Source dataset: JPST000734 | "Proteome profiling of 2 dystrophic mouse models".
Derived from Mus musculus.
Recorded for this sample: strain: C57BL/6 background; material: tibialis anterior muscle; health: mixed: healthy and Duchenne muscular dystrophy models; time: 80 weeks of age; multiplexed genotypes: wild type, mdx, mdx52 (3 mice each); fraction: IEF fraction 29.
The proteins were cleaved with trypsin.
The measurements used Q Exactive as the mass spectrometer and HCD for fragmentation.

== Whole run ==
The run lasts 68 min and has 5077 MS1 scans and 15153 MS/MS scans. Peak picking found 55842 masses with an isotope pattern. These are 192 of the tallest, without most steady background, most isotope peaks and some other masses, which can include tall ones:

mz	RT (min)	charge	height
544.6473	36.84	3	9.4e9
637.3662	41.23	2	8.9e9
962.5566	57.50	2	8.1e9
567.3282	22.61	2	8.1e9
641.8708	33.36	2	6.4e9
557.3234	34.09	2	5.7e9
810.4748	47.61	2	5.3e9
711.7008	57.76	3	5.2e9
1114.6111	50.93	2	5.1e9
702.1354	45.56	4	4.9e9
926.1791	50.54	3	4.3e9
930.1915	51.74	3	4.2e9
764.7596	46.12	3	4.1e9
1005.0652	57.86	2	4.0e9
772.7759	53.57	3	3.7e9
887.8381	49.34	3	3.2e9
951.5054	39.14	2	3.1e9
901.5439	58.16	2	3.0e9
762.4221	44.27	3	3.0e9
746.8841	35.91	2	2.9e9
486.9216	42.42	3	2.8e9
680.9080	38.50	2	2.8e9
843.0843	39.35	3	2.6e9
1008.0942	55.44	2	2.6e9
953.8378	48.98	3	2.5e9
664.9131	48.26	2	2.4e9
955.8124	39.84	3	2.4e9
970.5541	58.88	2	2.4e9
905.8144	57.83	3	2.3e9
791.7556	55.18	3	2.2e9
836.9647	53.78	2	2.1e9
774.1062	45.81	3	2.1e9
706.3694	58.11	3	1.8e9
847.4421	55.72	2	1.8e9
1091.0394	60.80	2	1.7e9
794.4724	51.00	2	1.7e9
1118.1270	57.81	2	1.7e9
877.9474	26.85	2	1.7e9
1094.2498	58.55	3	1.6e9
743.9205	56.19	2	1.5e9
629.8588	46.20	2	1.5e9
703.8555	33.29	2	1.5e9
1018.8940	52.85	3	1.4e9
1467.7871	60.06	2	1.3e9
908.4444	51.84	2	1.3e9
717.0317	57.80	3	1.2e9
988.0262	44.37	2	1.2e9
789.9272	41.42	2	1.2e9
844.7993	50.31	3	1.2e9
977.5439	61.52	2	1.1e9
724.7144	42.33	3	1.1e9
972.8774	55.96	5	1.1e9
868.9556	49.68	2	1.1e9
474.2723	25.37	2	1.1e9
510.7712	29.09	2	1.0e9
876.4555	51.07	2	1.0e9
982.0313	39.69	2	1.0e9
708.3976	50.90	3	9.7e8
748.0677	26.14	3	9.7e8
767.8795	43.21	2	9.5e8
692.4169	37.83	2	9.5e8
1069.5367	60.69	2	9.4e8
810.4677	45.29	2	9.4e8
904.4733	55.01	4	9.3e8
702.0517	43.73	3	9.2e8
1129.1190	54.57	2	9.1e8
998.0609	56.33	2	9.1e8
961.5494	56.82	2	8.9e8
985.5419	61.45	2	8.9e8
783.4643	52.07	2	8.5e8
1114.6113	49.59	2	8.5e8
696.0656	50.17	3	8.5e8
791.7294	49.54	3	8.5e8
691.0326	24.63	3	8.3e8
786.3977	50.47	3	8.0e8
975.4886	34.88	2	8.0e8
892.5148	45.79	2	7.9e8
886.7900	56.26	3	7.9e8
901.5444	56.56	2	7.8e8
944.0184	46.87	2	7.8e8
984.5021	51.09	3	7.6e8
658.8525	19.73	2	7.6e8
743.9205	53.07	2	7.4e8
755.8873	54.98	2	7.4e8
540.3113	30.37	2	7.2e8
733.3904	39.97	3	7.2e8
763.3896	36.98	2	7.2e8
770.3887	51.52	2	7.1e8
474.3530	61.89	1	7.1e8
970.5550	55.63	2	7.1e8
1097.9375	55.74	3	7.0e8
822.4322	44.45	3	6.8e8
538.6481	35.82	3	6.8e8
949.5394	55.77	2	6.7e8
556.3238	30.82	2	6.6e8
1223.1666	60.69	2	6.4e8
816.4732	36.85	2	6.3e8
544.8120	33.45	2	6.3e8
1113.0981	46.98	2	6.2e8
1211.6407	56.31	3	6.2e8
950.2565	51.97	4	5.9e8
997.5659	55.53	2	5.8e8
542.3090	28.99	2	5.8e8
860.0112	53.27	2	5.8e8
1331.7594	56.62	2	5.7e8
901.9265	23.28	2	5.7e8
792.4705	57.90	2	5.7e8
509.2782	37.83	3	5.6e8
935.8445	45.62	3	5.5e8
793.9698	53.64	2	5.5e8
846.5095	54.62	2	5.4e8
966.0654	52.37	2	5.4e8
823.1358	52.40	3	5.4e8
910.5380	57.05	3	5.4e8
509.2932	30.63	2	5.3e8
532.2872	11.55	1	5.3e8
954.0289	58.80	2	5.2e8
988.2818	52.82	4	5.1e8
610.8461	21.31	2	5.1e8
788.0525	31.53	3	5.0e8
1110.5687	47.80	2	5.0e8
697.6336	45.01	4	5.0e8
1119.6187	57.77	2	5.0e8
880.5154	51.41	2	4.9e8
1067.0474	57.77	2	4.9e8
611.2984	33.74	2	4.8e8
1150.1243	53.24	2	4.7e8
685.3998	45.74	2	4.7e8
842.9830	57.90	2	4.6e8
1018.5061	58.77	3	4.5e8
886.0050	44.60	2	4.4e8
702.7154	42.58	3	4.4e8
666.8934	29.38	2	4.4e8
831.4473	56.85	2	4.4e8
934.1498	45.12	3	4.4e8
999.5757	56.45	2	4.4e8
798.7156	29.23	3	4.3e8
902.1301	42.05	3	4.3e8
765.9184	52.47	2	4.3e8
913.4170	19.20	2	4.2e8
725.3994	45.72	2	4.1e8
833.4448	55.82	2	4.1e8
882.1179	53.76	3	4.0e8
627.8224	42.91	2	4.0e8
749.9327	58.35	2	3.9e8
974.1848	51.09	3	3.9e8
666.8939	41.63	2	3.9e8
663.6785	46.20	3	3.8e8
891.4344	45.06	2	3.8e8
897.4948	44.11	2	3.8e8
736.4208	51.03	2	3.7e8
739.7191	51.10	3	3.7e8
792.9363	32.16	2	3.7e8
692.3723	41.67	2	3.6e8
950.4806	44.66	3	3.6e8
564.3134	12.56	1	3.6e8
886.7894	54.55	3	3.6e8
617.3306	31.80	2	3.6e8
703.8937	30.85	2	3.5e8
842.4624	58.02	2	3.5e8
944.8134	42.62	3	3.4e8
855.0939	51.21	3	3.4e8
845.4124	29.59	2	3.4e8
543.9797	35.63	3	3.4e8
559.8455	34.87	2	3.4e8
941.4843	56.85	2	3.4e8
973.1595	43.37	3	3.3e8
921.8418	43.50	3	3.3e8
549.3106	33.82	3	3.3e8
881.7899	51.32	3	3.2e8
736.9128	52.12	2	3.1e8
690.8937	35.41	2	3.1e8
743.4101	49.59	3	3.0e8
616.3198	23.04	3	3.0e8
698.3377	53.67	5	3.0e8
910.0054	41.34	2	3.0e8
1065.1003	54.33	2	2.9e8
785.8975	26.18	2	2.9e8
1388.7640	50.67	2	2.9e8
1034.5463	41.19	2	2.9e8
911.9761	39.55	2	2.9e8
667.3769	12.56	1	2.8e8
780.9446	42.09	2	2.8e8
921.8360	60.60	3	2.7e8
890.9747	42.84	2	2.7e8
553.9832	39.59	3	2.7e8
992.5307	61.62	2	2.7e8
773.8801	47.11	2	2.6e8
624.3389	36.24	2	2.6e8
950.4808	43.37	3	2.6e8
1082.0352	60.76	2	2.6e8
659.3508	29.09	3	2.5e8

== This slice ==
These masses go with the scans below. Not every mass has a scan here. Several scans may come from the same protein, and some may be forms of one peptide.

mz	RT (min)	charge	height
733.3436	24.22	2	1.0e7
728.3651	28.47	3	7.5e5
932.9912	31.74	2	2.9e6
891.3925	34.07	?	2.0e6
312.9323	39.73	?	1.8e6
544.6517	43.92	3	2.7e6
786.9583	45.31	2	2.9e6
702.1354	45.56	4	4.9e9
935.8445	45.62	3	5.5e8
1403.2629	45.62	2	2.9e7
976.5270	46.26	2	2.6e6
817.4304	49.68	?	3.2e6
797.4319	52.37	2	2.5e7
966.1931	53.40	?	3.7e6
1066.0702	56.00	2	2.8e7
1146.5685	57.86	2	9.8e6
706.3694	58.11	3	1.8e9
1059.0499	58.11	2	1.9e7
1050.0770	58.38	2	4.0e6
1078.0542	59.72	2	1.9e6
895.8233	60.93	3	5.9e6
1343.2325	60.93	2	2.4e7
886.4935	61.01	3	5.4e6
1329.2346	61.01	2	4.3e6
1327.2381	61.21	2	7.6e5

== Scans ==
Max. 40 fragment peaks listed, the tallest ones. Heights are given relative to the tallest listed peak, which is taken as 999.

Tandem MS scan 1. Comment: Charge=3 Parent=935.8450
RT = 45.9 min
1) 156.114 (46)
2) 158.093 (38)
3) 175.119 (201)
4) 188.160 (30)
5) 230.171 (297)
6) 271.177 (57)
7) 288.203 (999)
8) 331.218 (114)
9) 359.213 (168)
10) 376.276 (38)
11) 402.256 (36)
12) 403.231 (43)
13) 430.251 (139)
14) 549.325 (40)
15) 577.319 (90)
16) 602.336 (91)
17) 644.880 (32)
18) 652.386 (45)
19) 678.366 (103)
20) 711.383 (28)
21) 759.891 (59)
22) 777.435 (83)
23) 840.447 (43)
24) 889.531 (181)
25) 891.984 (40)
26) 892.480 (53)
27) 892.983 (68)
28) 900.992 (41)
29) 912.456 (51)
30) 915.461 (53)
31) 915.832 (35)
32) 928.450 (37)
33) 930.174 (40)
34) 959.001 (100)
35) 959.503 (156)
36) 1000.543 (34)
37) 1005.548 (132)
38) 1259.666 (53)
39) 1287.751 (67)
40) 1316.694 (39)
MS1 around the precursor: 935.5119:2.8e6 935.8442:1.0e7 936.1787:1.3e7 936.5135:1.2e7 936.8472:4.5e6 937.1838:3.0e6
Putative peptide: (tmt)-EAFTVIDQNRDGIIDK(tmt)EDLR (prob. 99%)
Assigned peaks: 175.119 y1+; 288.203 y2+; 403.231 y3+; 889.531 y5+; 1287.751 y9+; 900.992 y13++; 359.213 b1+; 430.251 b2+; 577.319 b3+; 678.366 b4+; 777.435 b5+; 1005.548 b7+; 759.891 b11++; 959.001 b15++; 1259.666 b18++; 158.093 y1-NH3+; 271.177 y2-NH3+; 891.984 y13-H2O++; 892.480 b14-H2O++; 331.218 a1+; 402.256 a2+; 549.325 a3+; 930.174 p-NH3+++; 602.336 internal DK(tmt)E; 230.171 tag ion; 892.983 b14-H2O++ iso1; 959.503 b15++ iso1

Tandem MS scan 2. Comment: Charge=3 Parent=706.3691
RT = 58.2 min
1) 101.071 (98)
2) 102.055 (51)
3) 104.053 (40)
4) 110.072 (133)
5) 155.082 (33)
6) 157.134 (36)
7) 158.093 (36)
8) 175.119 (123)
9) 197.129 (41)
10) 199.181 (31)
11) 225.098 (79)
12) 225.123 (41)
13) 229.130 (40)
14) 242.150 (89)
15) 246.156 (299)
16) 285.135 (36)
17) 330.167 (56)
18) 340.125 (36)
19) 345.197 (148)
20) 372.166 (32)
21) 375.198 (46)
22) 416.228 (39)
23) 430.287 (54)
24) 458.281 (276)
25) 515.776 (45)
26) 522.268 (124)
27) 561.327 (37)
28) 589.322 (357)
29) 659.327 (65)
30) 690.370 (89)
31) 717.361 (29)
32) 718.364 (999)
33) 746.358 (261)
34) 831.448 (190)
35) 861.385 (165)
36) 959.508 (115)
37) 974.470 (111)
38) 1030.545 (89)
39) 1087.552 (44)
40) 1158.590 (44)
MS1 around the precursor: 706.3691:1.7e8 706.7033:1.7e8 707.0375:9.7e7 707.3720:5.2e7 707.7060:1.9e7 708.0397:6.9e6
Putative peptide: (tmt)-DLMELQALIDSHFEAR (prob. 99%)
Assigned peaks: 175.119 y1+; 246.156 y2+; 375.198 y3+; 522.268 y4+; 659.327 y5+; 330.167 y5++; 746.358 y6+; 861.385 y7+; 974.470 y8+; 1087.552 y9+; 1158.590 y10+; 345.197 b1+; 458.281 b2+; 589.322 b3+; 718.364 b4+; 831.448 b5+; 959.508 b6+; 1030.545 b7+; 158.093 y1-NH3+; 229.130 y2-NH3+; 430.287 a2+; 561.327 a3+; 690.370 a4+; 225.098 internal SH; 242.150 internal LQ; 285.135 internal HF; 340.125 internal DSH; 372.166 internal SHF; 101.071 Imm-Q; 102.055 Imm-E; 104.053 Imm-M; 110.072 Imm-H

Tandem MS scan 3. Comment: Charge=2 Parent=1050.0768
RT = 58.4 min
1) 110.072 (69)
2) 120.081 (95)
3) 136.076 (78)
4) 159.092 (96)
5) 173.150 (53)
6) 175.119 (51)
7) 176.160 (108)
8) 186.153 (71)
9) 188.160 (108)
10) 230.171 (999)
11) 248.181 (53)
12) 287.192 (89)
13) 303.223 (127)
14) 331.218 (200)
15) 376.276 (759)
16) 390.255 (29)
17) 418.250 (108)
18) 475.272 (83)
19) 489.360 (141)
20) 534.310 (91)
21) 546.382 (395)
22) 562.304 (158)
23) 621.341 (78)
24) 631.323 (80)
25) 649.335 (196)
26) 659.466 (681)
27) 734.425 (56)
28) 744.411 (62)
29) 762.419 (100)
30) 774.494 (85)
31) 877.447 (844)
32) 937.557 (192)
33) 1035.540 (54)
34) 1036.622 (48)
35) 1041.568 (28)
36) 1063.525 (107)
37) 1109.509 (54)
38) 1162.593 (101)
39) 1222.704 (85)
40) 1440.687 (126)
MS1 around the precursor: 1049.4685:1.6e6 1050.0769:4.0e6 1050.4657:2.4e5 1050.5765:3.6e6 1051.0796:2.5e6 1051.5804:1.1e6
Putative peptide: (tmt)-TSGSSLDWVYDLGIK(tmt) (prob. 99%)
Assigned peaks: 376.276 y1+; 489.360 y2+; 546.382 y3+; 659.466 y4+; 774.494 y5+; 937.557 y6+; 1036.622 y7+; 1222.704 y8+; 331.218 b1+; 418.250 b2+; 475.272 b3+; 562.304 b4+; 649.335 b5+; 762.419 b6+; 877.447 b7+; 1063.525 b8+; 1162.593 b9+; 1440.687 b11+; 631.323 b5-H2O+; 744.411 b6-H2O+; 303.223 a1+; 390.255 a2+; 534.310 a4+; 621.341 a5+; 734.425 a6+; 1041.568 p-NH3++; 136.076 Imm-Y; 159.092 Imm-W; 230.171 tag ion

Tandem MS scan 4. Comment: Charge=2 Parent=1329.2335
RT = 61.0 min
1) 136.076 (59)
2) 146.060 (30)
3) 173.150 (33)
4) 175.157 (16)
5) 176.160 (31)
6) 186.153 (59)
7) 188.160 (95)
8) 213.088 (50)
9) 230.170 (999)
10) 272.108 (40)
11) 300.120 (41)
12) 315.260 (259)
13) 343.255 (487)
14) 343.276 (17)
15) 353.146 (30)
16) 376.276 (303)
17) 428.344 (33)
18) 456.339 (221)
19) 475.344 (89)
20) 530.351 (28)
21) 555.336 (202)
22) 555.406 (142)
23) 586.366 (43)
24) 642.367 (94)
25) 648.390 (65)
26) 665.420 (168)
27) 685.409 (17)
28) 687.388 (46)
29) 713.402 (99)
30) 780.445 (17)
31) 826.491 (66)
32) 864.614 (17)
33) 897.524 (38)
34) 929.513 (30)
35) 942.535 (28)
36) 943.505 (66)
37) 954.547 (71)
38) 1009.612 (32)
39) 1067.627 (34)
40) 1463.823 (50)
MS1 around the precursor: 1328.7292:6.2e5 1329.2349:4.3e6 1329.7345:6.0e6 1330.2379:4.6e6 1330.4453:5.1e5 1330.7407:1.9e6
Putative peptide: (tmt)-LPDSALAGLAYSNLVYDW(kyn)VK(tmt) (prob. 90%)
Assigned peaks: 376.276 y1+; 475.344 y2+; 665.420 y3+; 780.445 y4+; 943.505 y5+; 343.255 b1+; 555.336 b3+; 642.367 b4+; 713.402 b5+; 826.491 b6+; 897.524 b7+; 954.547 b8+; 1067.627 b9+; 648.390 y3-NH3+; 315.260 a1+; 685.409 a5+; 213.088 internal PD; 300.120 internal PDS; 136.076 Imm-Y; 230.170 tag ion

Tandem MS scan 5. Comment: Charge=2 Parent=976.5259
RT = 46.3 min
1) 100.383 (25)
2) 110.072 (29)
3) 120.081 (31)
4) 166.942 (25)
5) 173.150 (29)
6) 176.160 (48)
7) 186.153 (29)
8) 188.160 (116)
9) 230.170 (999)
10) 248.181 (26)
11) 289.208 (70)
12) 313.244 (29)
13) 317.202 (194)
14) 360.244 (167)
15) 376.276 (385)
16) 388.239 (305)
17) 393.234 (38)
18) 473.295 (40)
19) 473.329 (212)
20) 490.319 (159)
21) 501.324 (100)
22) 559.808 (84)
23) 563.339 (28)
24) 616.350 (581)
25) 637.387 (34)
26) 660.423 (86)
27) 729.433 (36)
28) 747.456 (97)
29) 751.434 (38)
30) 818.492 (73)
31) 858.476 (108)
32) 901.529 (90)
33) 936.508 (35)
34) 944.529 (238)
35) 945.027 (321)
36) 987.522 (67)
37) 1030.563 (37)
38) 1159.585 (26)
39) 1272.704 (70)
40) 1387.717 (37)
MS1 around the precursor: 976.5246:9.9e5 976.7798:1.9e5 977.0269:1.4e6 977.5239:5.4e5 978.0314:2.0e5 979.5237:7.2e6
Putative peptide: (tmt)-SAIDLEEM(ox)ASGLNK(tmt) (prob. 99%)
Assigned peaks: 376.276 y1+; 490.319 y2+; 660.423 y4+; 747.456 y5+; 818.492 y6+; 317.202 b1+; 388.239 b2+; 501.324 b3+; 616.350 b4+; 729.433 b5+; 858.476 b6+; 987.522 b7+; 473.295 y2-NH3+; 901.529 y7-CH4SO+; 1272.704 y10-CH4SO+; 1387.717 y11-CH4SO+; 289.208 a1+; 360.244 a2+; 473.329 a3+; 944.529 p-CH4SO++; 230.170 tag ion; 945.027 p-CH4SO++ iso1

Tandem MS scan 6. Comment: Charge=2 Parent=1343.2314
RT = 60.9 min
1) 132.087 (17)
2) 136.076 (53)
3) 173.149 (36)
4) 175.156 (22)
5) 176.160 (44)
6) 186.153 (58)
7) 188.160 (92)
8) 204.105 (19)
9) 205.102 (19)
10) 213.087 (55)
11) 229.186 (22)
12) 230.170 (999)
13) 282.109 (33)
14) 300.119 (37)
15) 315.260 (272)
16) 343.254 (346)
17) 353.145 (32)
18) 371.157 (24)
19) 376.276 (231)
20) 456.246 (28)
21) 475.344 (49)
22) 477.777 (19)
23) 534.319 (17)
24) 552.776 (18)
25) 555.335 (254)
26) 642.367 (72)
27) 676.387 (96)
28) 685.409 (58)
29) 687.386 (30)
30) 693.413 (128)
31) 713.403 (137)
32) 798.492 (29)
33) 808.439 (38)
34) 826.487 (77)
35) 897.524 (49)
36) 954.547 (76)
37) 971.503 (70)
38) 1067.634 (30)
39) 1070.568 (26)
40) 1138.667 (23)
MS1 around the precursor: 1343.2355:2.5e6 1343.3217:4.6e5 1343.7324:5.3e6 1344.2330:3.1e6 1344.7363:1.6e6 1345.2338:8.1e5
Compared with scan 4, the neutral mass is about 28.00 Da heavier. The peaks in common include scan 4's b4+, b5+, b6+, b7+, b8+, b9+, y1+ and y2+. Moved by the same mass: that scan's y3+ to 693.413, y4+ to 808.439, y5+ to 971.503.
Putative peptide: (tmt)-LPDSALAGLAYSNLVYDW(diox)VK(tmt) (prob. 90%)
Assigned peaks: 376.276 y1+; 475.344 y2+; 693.413 y3+; 808.439 y4+; 971.503 y5+; 1070.568 y6+; 343.254 b1+; 555.335 b3+; 642.367 b4+; 713.403 b5+; 826.487 b6+; 897.524 b7+; 954.547 b8+; 1067.634 b9+; 1138.667 b10+; 676.387 y3-NH3+; 315.260 a1+; 685.409 a5+; 798.492 a6+; 213.087 internal PD; 282.109 internal PDS-H2O; 300.119 internal PDS; 371.157 internal PDSA; 136.076 Imm-Y; 230.170 tag ion

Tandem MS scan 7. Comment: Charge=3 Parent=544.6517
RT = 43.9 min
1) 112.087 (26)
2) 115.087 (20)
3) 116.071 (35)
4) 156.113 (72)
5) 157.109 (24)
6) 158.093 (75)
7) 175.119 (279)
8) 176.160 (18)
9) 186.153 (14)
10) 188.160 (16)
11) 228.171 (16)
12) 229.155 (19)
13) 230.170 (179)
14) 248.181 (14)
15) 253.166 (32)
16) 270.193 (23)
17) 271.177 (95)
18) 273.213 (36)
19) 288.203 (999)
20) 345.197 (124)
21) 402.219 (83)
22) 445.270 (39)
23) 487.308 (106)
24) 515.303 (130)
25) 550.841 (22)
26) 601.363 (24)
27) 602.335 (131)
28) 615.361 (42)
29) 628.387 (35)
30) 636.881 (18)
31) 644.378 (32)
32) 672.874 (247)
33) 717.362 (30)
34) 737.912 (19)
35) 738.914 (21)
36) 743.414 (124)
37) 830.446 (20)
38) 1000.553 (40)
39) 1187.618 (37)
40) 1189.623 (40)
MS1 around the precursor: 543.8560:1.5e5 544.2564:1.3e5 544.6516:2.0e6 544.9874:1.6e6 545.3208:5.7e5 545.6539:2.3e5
Against scan 1, this peptide measures about 1173.58 Da lighter. The peaks in common include that scan's y1+ and y2+. Shifted by that mass, divided by the ion's charge: that scan's b18++ to 672.874 (b8++ here).
Putative peptide: (tmt)-DGIIDK(tmt)EDLR (prob. 99%)
Assigned peaks: 175.119 y1+; 288.203 y2+; 445.270 y5++; 644.378 y9++; 345.197 b1+; 402.219 b2+; 515.303 b3+; 628.387 b4+; 743.414 b5+; 550.841 b6++; 615.361 b7++; 672.874 b8++; 157.109 y1-H2O+; 158.093 y1-NH3+; 270.193 y2-H2O+; 271.177 y2-NH3+; 487.308 a3+; 602.335 internal DK(tmt)E; 717.362 internal DK(tmt)ED; 112.087 Imm-R-NH3; 230.170 tag ion

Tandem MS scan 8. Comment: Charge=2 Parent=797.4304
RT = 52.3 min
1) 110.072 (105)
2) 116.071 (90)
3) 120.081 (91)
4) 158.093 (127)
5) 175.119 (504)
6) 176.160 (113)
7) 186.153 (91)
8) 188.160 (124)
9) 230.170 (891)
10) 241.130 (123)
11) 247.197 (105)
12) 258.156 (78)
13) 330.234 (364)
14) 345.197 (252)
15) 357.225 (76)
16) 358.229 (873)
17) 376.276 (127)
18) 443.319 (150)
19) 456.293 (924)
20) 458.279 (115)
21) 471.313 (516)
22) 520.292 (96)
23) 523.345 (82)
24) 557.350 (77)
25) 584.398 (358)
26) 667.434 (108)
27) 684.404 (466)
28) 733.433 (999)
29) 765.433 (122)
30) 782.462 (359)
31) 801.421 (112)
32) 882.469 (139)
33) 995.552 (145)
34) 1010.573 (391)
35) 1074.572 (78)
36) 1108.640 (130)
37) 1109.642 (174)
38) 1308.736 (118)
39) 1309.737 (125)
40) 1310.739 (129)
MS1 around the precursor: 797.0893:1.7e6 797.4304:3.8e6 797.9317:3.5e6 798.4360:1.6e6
Putative peptide: (tmt)-QLLM(ox)DLDVVM(ox)R (prob. 98%)
Assigned peaks: 175.119 y1+; 520.292 y4+; 358.229 b1+; 471.313 b2+; 584.398 b3+; 1074.572 b7+; 158.093 y1-NH3+; 258.156 y2-CH4SO+; 357.225 y3-CH4SO+; 456.293 y4-CH4SO+; 684.404 y6-CH4SO+; 667.434 b4-CH4SO+; 782.462 b5-CH4SO+; 1010.573 b7-CH4SO+; 1109.642 b8-CH4SO+; 330.234 a1+; 443.319 a2+; 765.433 p-CH4SO++; 230.170 tag ion

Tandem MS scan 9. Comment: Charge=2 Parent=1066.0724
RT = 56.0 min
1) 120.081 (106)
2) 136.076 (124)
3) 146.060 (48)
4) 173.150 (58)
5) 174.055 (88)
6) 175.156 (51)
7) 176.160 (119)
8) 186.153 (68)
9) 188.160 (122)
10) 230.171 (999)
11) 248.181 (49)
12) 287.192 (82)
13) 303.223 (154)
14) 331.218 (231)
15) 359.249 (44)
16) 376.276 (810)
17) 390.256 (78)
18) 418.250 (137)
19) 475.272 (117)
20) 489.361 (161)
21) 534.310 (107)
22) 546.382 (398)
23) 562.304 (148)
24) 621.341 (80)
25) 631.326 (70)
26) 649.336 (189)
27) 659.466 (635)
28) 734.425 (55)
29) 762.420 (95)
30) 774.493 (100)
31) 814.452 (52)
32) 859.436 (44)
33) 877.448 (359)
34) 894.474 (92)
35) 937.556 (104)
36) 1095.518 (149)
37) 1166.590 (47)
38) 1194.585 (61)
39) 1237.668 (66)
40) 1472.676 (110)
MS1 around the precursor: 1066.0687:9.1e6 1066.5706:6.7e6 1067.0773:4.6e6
Compared with scan 3, this peptide measures about 31.99 Da heavier. Shared peaks include that scan's b6+, b7+, y1+, y2+, y3+, y4+, y5+ and y6+. Moved by the same mass: scan 3's b8+ to 1095.518, b9+ to 1194.585, b11+ to 1472.676.
Putative peptide: (tmt)-TSGSSLDW(diox)VYDLGIK(tmt) (prob. 90%)
Assigned peaks: 376.276 y1+; 489.361 y2+; 546.382 y3+; 659.466 y4+; 774.493 y5+; 937.556 y6+; 331.218 b1+; 418.250 b2+; 475.272 b3+; 562.304 b4+; 649.336 b5+; 762.420 b6+; 877.448 b7+; 1095.518 b8+; 1194.585 b9+; 1472.676 b11+; 359.249 y1-NH3+; 1237.668 y8-NH3+; 631.326 b5-H2O+; 859.436 b7-H2O+; 303.223 a1+; 390.256 a2+; 534.310 a4+; 621.341 a5+; 734.425 a6+; 1166.590 a9+; 136.076 Imm-Y; 230.171 tag ion

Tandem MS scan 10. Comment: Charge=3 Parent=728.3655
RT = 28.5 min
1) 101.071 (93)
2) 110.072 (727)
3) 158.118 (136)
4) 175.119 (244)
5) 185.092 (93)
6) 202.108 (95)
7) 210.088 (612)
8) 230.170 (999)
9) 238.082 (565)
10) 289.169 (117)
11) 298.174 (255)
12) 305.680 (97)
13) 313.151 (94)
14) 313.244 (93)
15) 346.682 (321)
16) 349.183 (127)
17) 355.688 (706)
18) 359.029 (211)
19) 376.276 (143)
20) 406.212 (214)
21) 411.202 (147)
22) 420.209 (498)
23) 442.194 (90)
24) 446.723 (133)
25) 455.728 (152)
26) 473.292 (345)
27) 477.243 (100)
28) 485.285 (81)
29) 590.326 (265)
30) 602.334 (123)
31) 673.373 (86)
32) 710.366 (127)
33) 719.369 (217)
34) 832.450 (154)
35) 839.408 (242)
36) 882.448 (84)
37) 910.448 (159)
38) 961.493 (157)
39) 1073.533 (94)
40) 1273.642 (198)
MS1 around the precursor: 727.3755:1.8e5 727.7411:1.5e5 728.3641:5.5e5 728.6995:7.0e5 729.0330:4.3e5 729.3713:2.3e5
Putative peptide: (tmt)-HK(succ)DEAPSQELELQSSR (prob. 90%)
Assigned peaks: 175.119 y1+; 349.183 y3+; 477.243 y4+; 590.326 y5+; 719.369 y6+; 832.450 y7+; 961.493 y8+; 1273.642 y11+; 298.174 b2++; 710.366 b3+; 355.688 b3++; 839.408 b4+; 420.209 b4++; 910.448 b5+; 455.728 b5++; 289.169 b2-H2O++; 346.682 b3-H2O++; 411.202 b4-H2O++; 446.723 b5-H2O++; 882.448 a5+; 185.092 internal PS; 313.151 internal PSQ; 442.194 internal PSQE; 101.071 Imm-Q; 110.072 Imm-H; 230.170 tag ion

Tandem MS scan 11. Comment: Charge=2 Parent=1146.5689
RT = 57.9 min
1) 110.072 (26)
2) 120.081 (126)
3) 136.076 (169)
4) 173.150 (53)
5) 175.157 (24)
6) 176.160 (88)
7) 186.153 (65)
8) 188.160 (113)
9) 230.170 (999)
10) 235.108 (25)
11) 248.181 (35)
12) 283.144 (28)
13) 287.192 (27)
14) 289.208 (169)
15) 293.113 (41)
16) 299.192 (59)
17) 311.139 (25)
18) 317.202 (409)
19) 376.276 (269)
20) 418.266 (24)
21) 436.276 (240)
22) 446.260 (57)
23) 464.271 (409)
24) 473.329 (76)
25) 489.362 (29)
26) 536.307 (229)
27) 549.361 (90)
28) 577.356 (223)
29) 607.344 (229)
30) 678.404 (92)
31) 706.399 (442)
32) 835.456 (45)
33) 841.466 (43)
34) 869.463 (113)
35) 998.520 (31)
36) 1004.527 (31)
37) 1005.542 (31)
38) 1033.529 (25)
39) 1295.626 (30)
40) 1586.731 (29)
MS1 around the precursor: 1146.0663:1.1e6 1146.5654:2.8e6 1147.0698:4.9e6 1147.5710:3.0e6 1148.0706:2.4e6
Putative peptide: (tmt)-SFLEYYDFYEVAC(cam)K(tmt) (prob. 99%)
Assigned peaks: 376.276 y1+; 536.307 y2+; 607.344 y3+; 835.456 y5+; 998.520 y6+; 317.202 b1+; 464.271 b2+; 577.356 b3+; 706.399 b4+; 869.463 b5+; 1586.731 b10+; 446.260 b2-H2O+; 289.208 a1+; 436.276 a2+; 549.361 a3+; 678.404 a4+; 841.466 a5+; 283.144 internal FY-CO; 293.113 internal EY; 311.139 internal FY; 120.081 Imm-F; 136.076 Imm-Y; 230.170 tag ion

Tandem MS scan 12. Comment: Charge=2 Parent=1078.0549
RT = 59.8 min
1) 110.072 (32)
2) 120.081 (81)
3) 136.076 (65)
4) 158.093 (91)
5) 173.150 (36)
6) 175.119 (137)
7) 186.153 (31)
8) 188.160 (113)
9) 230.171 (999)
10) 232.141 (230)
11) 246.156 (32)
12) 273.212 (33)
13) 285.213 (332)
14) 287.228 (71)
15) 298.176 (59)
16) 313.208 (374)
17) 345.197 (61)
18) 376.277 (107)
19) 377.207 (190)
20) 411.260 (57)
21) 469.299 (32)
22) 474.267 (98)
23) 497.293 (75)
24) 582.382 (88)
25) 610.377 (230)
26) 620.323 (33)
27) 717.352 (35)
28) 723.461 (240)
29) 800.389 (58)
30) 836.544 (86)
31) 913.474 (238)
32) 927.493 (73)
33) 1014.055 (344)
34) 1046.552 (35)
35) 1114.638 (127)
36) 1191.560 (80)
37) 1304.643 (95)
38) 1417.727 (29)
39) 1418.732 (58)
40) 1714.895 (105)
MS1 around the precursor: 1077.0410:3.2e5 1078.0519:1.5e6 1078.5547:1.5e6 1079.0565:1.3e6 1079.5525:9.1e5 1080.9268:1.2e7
Putative peptide: (tmt)-M(ox)PSLIIYDIM(ox)NELEGR (prob. 90%)
Assigned peaks: 175.119 y1+; 232.141 y2+; 717.352 y6+; 377.207 b1+; 158.093 y1-NH3+; 800.389 y7-CH4SO+; 913.474 y8-CH4SO+; 1191.560 y10-CH4SO+; 1304.643 y11-CH4SO+; 1417.727 y12-CH4SO+; 1714.895 y15-CH4SO+; 497.293 b3-CH4SO+; 610.377 b4-CH4SO+; 723.461 b5-CH4SO+; 836.544 b6-CH4SO+; 1114.638 b8-CH4SO+; 136.076 Imm-Y; 230.171 tag ion

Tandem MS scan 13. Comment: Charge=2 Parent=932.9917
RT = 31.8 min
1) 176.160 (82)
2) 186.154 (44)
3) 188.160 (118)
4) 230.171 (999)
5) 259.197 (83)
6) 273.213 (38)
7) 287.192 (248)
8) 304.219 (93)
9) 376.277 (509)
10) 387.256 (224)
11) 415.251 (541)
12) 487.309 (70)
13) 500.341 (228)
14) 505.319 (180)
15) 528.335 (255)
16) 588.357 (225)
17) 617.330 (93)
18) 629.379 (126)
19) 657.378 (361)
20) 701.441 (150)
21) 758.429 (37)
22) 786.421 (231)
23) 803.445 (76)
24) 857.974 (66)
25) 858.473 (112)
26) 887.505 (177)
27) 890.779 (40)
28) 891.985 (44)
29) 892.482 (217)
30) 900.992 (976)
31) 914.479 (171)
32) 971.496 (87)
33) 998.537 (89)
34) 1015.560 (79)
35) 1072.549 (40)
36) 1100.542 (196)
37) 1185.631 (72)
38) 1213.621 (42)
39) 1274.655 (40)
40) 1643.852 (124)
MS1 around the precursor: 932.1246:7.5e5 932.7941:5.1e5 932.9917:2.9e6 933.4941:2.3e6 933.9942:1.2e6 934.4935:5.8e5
Putative peptide: (tmt)-GQIEEQGELM(ox)EK(tmt) (prob. 99%)
Assigned peaks: 376.277 y1+; 505.319 y2+; 287.192 b1+; 415.251 b2+; 528.335 b3+; 657.378 b4+; 786.421 b5+; 914.479 b6+; 971.496 b7+; 1100.542 b8+; 1213.621 b9+; 487.309 y2-H2O+; 588.357 y3-CH4SO+; 701.441 y4-CH4SO+; 887.505 y6-CH4SO+; 1015.560 y7-CH4SO+; 259.197 a1+; 387.256 a2+; 500.341 a3+; 629.379 a4+; 758.429 a5+; 1072.549 a8+; 1185.631 a9+; 900.992 p-CH4SO++; 230.171 tag ion

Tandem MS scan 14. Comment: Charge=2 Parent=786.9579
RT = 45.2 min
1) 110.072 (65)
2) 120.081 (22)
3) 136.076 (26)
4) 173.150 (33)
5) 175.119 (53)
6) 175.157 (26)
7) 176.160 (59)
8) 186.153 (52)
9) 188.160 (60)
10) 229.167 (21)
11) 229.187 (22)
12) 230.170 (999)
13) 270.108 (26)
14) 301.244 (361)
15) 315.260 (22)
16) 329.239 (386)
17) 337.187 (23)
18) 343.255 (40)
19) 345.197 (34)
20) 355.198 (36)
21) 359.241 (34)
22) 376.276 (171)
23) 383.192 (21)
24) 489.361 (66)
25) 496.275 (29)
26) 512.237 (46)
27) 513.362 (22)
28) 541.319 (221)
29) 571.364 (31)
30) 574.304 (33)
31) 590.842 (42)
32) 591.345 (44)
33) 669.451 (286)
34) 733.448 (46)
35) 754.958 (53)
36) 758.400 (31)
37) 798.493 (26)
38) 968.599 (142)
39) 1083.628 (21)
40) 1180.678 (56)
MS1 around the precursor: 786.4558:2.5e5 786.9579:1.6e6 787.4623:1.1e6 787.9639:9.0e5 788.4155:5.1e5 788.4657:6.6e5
Putative peptide: (tmt)-VPN(deam)GIEPM(ox)LK(tmt) (prob. 90%); (tmt)-VPN(deam)GIEP(ox)MLK(tmt) (prob. 5%)
Assigned peaks for the leading candidate: 376.276 y1+; 489.361 y2+; 733.448 y4+; 329.239 b1+; 541.319 b3+; 669.451 y4-CH4SO+; 798.493 y5-CH4SO+; 968.599 y7-CH4SO+; 1083.628 y8-CH4SO+; 1180.678 y9-CH4SO+; 301.244 a1+; 754.958 p-CH4SO++; 270.108 internal PN(deam)G; 383.192 internal PN(deam)GI; 512.237 internal PN(deam)GIE; 230.170 tag ion

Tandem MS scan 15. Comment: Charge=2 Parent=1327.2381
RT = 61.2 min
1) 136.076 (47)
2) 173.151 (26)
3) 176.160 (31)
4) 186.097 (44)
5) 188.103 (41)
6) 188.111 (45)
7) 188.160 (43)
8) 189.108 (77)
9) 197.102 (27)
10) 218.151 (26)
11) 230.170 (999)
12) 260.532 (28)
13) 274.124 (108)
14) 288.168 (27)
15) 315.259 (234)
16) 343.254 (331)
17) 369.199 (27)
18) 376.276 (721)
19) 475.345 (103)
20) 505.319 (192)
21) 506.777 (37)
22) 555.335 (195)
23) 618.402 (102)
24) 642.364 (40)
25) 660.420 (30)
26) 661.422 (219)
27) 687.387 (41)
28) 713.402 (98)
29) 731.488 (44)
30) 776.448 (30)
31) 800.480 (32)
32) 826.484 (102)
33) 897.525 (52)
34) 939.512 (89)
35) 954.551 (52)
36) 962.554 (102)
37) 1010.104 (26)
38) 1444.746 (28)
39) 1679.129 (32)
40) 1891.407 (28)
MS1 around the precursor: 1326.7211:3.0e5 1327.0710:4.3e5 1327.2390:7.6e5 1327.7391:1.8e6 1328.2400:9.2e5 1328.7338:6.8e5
Relative to scan 4, the neutral mass is about 3.99 Da lighter. The peaks in common include that scan's b3+, b4+, b5+, b6+, b7+, b8+, y1+ and y2+. Shifted by that mass: scan 4's y3+ to 661.422, y4+ to 776.448, y5+ to 939.512.
Putative peptide: (tmt)-LPDSALAGLAYSNLVYDWVK(tmt) (prob. 99%)
Assigned peaks: 376.276 y1+; 475.345 y2+; 661.422 y3+; 776.448 y4+; 939.512 y5+; 343.254 b1+; 555.335 b3+; 642.364 b4+; 713.402 b5+; 826.484 b6+; 897.525 b7+; 954.551 b8+; 315.259 a1+; 136.076 Imm-Y; 230.170 tag ion

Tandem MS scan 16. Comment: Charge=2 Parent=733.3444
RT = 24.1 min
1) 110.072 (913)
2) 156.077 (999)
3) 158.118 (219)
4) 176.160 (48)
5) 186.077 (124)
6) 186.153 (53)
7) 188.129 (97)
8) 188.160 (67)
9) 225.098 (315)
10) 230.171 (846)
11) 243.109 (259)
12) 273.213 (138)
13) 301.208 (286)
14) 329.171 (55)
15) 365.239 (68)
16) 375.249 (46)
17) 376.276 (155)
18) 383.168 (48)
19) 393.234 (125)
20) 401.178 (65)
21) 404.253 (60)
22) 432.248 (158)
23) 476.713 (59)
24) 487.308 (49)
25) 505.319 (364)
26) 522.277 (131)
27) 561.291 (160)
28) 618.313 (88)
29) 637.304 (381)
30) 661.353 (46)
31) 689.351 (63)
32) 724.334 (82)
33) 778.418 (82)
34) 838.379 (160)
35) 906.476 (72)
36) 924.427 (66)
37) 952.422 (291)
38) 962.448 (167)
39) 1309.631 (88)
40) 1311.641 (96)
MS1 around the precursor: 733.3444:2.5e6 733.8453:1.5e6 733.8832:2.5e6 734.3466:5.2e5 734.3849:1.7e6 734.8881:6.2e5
Putative peptide: (tmt)-YEDSNNLGTSH (prob. 99%)
Assigned peaks: 156.077 y1+; 243.109 y2+; 401.178 y4+; 393.234 b1+; 522.277 b2+; 637.304 b3+; 724.334 b4+; 838.379 b5+; 952.422 b6+; 225.098 y2-H2O+; 383.168 y4-H2O+; 365.239 a1+; 924.427 a6+; 110.072 Imm-H; 230.171 tag ion

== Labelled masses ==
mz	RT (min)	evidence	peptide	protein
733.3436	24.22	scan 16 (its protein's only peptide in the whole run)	(tmt)-YEDSNNLGTSH	Uqcrc2 (rests on one peptide)
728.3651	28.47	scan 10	(tmt)-HK(succ)DEAPSQELELQSSR	Svil
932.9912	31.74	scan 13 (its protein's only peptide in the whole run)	(tmt)-GQIEEQGELM(ox)EK(tmt)	Prpf6 (rests on one peptide)
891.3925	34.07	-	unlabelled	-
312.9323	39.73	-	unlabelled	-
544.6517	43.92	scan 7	(tmt)-DGIIDK(tmt)EDLR	Myl11
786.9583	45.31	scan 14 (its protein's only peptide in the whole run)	(tmt)-VPN(deam)GIEPM(ox)LK(tmt) (site uncertain)	Cul5 (rests on one peptide)
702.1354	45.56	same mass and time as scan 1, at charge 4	(tmt)-EAFTVIDQNRDGIIDK(tmt)EDLR	Myl11
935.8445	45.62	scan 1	(tmt)-EAFTVIDQNRDGIIDK(tmt)EDLR	Myl11
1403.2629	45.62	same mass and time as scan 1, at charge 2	(tmt)-EAFTVIDQNRDGIIDK(tmt)EDLR	Myl11
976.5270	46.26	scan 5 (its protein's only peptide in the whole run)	(tmt)-SAIDLEEM(ox)ASGLNK(tmt)	Srp54 (rests on one peptide)
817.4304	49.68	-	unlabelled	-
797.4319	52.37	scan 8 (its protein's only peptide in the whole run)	(tmt)-QLLM(ox)DLDVVM(ox)R	Map2k4 (rests on one peptide)
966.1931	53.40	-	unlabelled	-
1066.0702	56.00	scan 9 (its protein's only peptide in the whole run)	(tmt)-TSGSSLDW(diox)VYDLGIK(tmt)	Cpa3 (rests on one peptide)
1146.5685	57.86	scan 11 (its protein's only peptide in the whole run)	(tmt)-SFLEYYDFYEVAC(cam)K(tmt)	Ube2z (rests on one peptide)
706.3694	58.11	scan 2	(tmt)-DLMELQALIDSHFEAR	Tnnt3
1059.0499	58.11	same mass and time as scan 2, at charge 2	(tmt)-DLMELQALIDSHFEAR	Tnnt3
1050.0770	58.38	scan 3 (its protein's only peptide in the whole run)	(tmt)-TSGSSLDWVYDLGIK(tmt)	Cpa3 (rests on one peptide)
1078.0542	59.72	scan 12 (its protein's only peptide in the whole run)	(tmt)-M(ox)PSLIIYDIM(ox)NELEGR	Ptcd3 (rests on one peptide)
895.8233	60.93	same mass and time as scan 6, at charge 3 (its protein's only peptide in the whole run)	(tmt)-LPDSALAGLAYSNLVYDW(diox)VK(tmt)	Hhatl (rests on one peptide)
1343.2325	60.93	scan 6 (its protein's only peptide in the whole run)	(tmt)-LPDSALAGLAYSNLVYDW(diox)VK(tmt)	Hhatl (rests on one peptide)
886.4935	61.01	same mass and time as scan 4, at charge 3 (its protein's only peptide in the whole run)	(tmt)-LPDSALAGLAYSNLVYDW(kyn)VK(tmt)	Hhatl (rests on one peptide)
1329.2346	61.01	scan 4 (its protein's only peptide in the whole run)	(tmt)-LPDSALAGLAYSNLVYDW(kyn)VK(tmt)	Hhatl (rests on one peptide)
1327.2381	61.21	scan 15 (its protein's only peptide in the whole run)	(tmt)-LPDSALAGLAYSNLVYDWVK(tmt)	Hhatl (rests on one peptide)

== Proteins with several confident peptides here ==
- Scans 1 and 7: 2 peptides of Myosin regulatory light chain 11 (Myl11, P97457). These scans cover residues 32-51 of its 169 residues.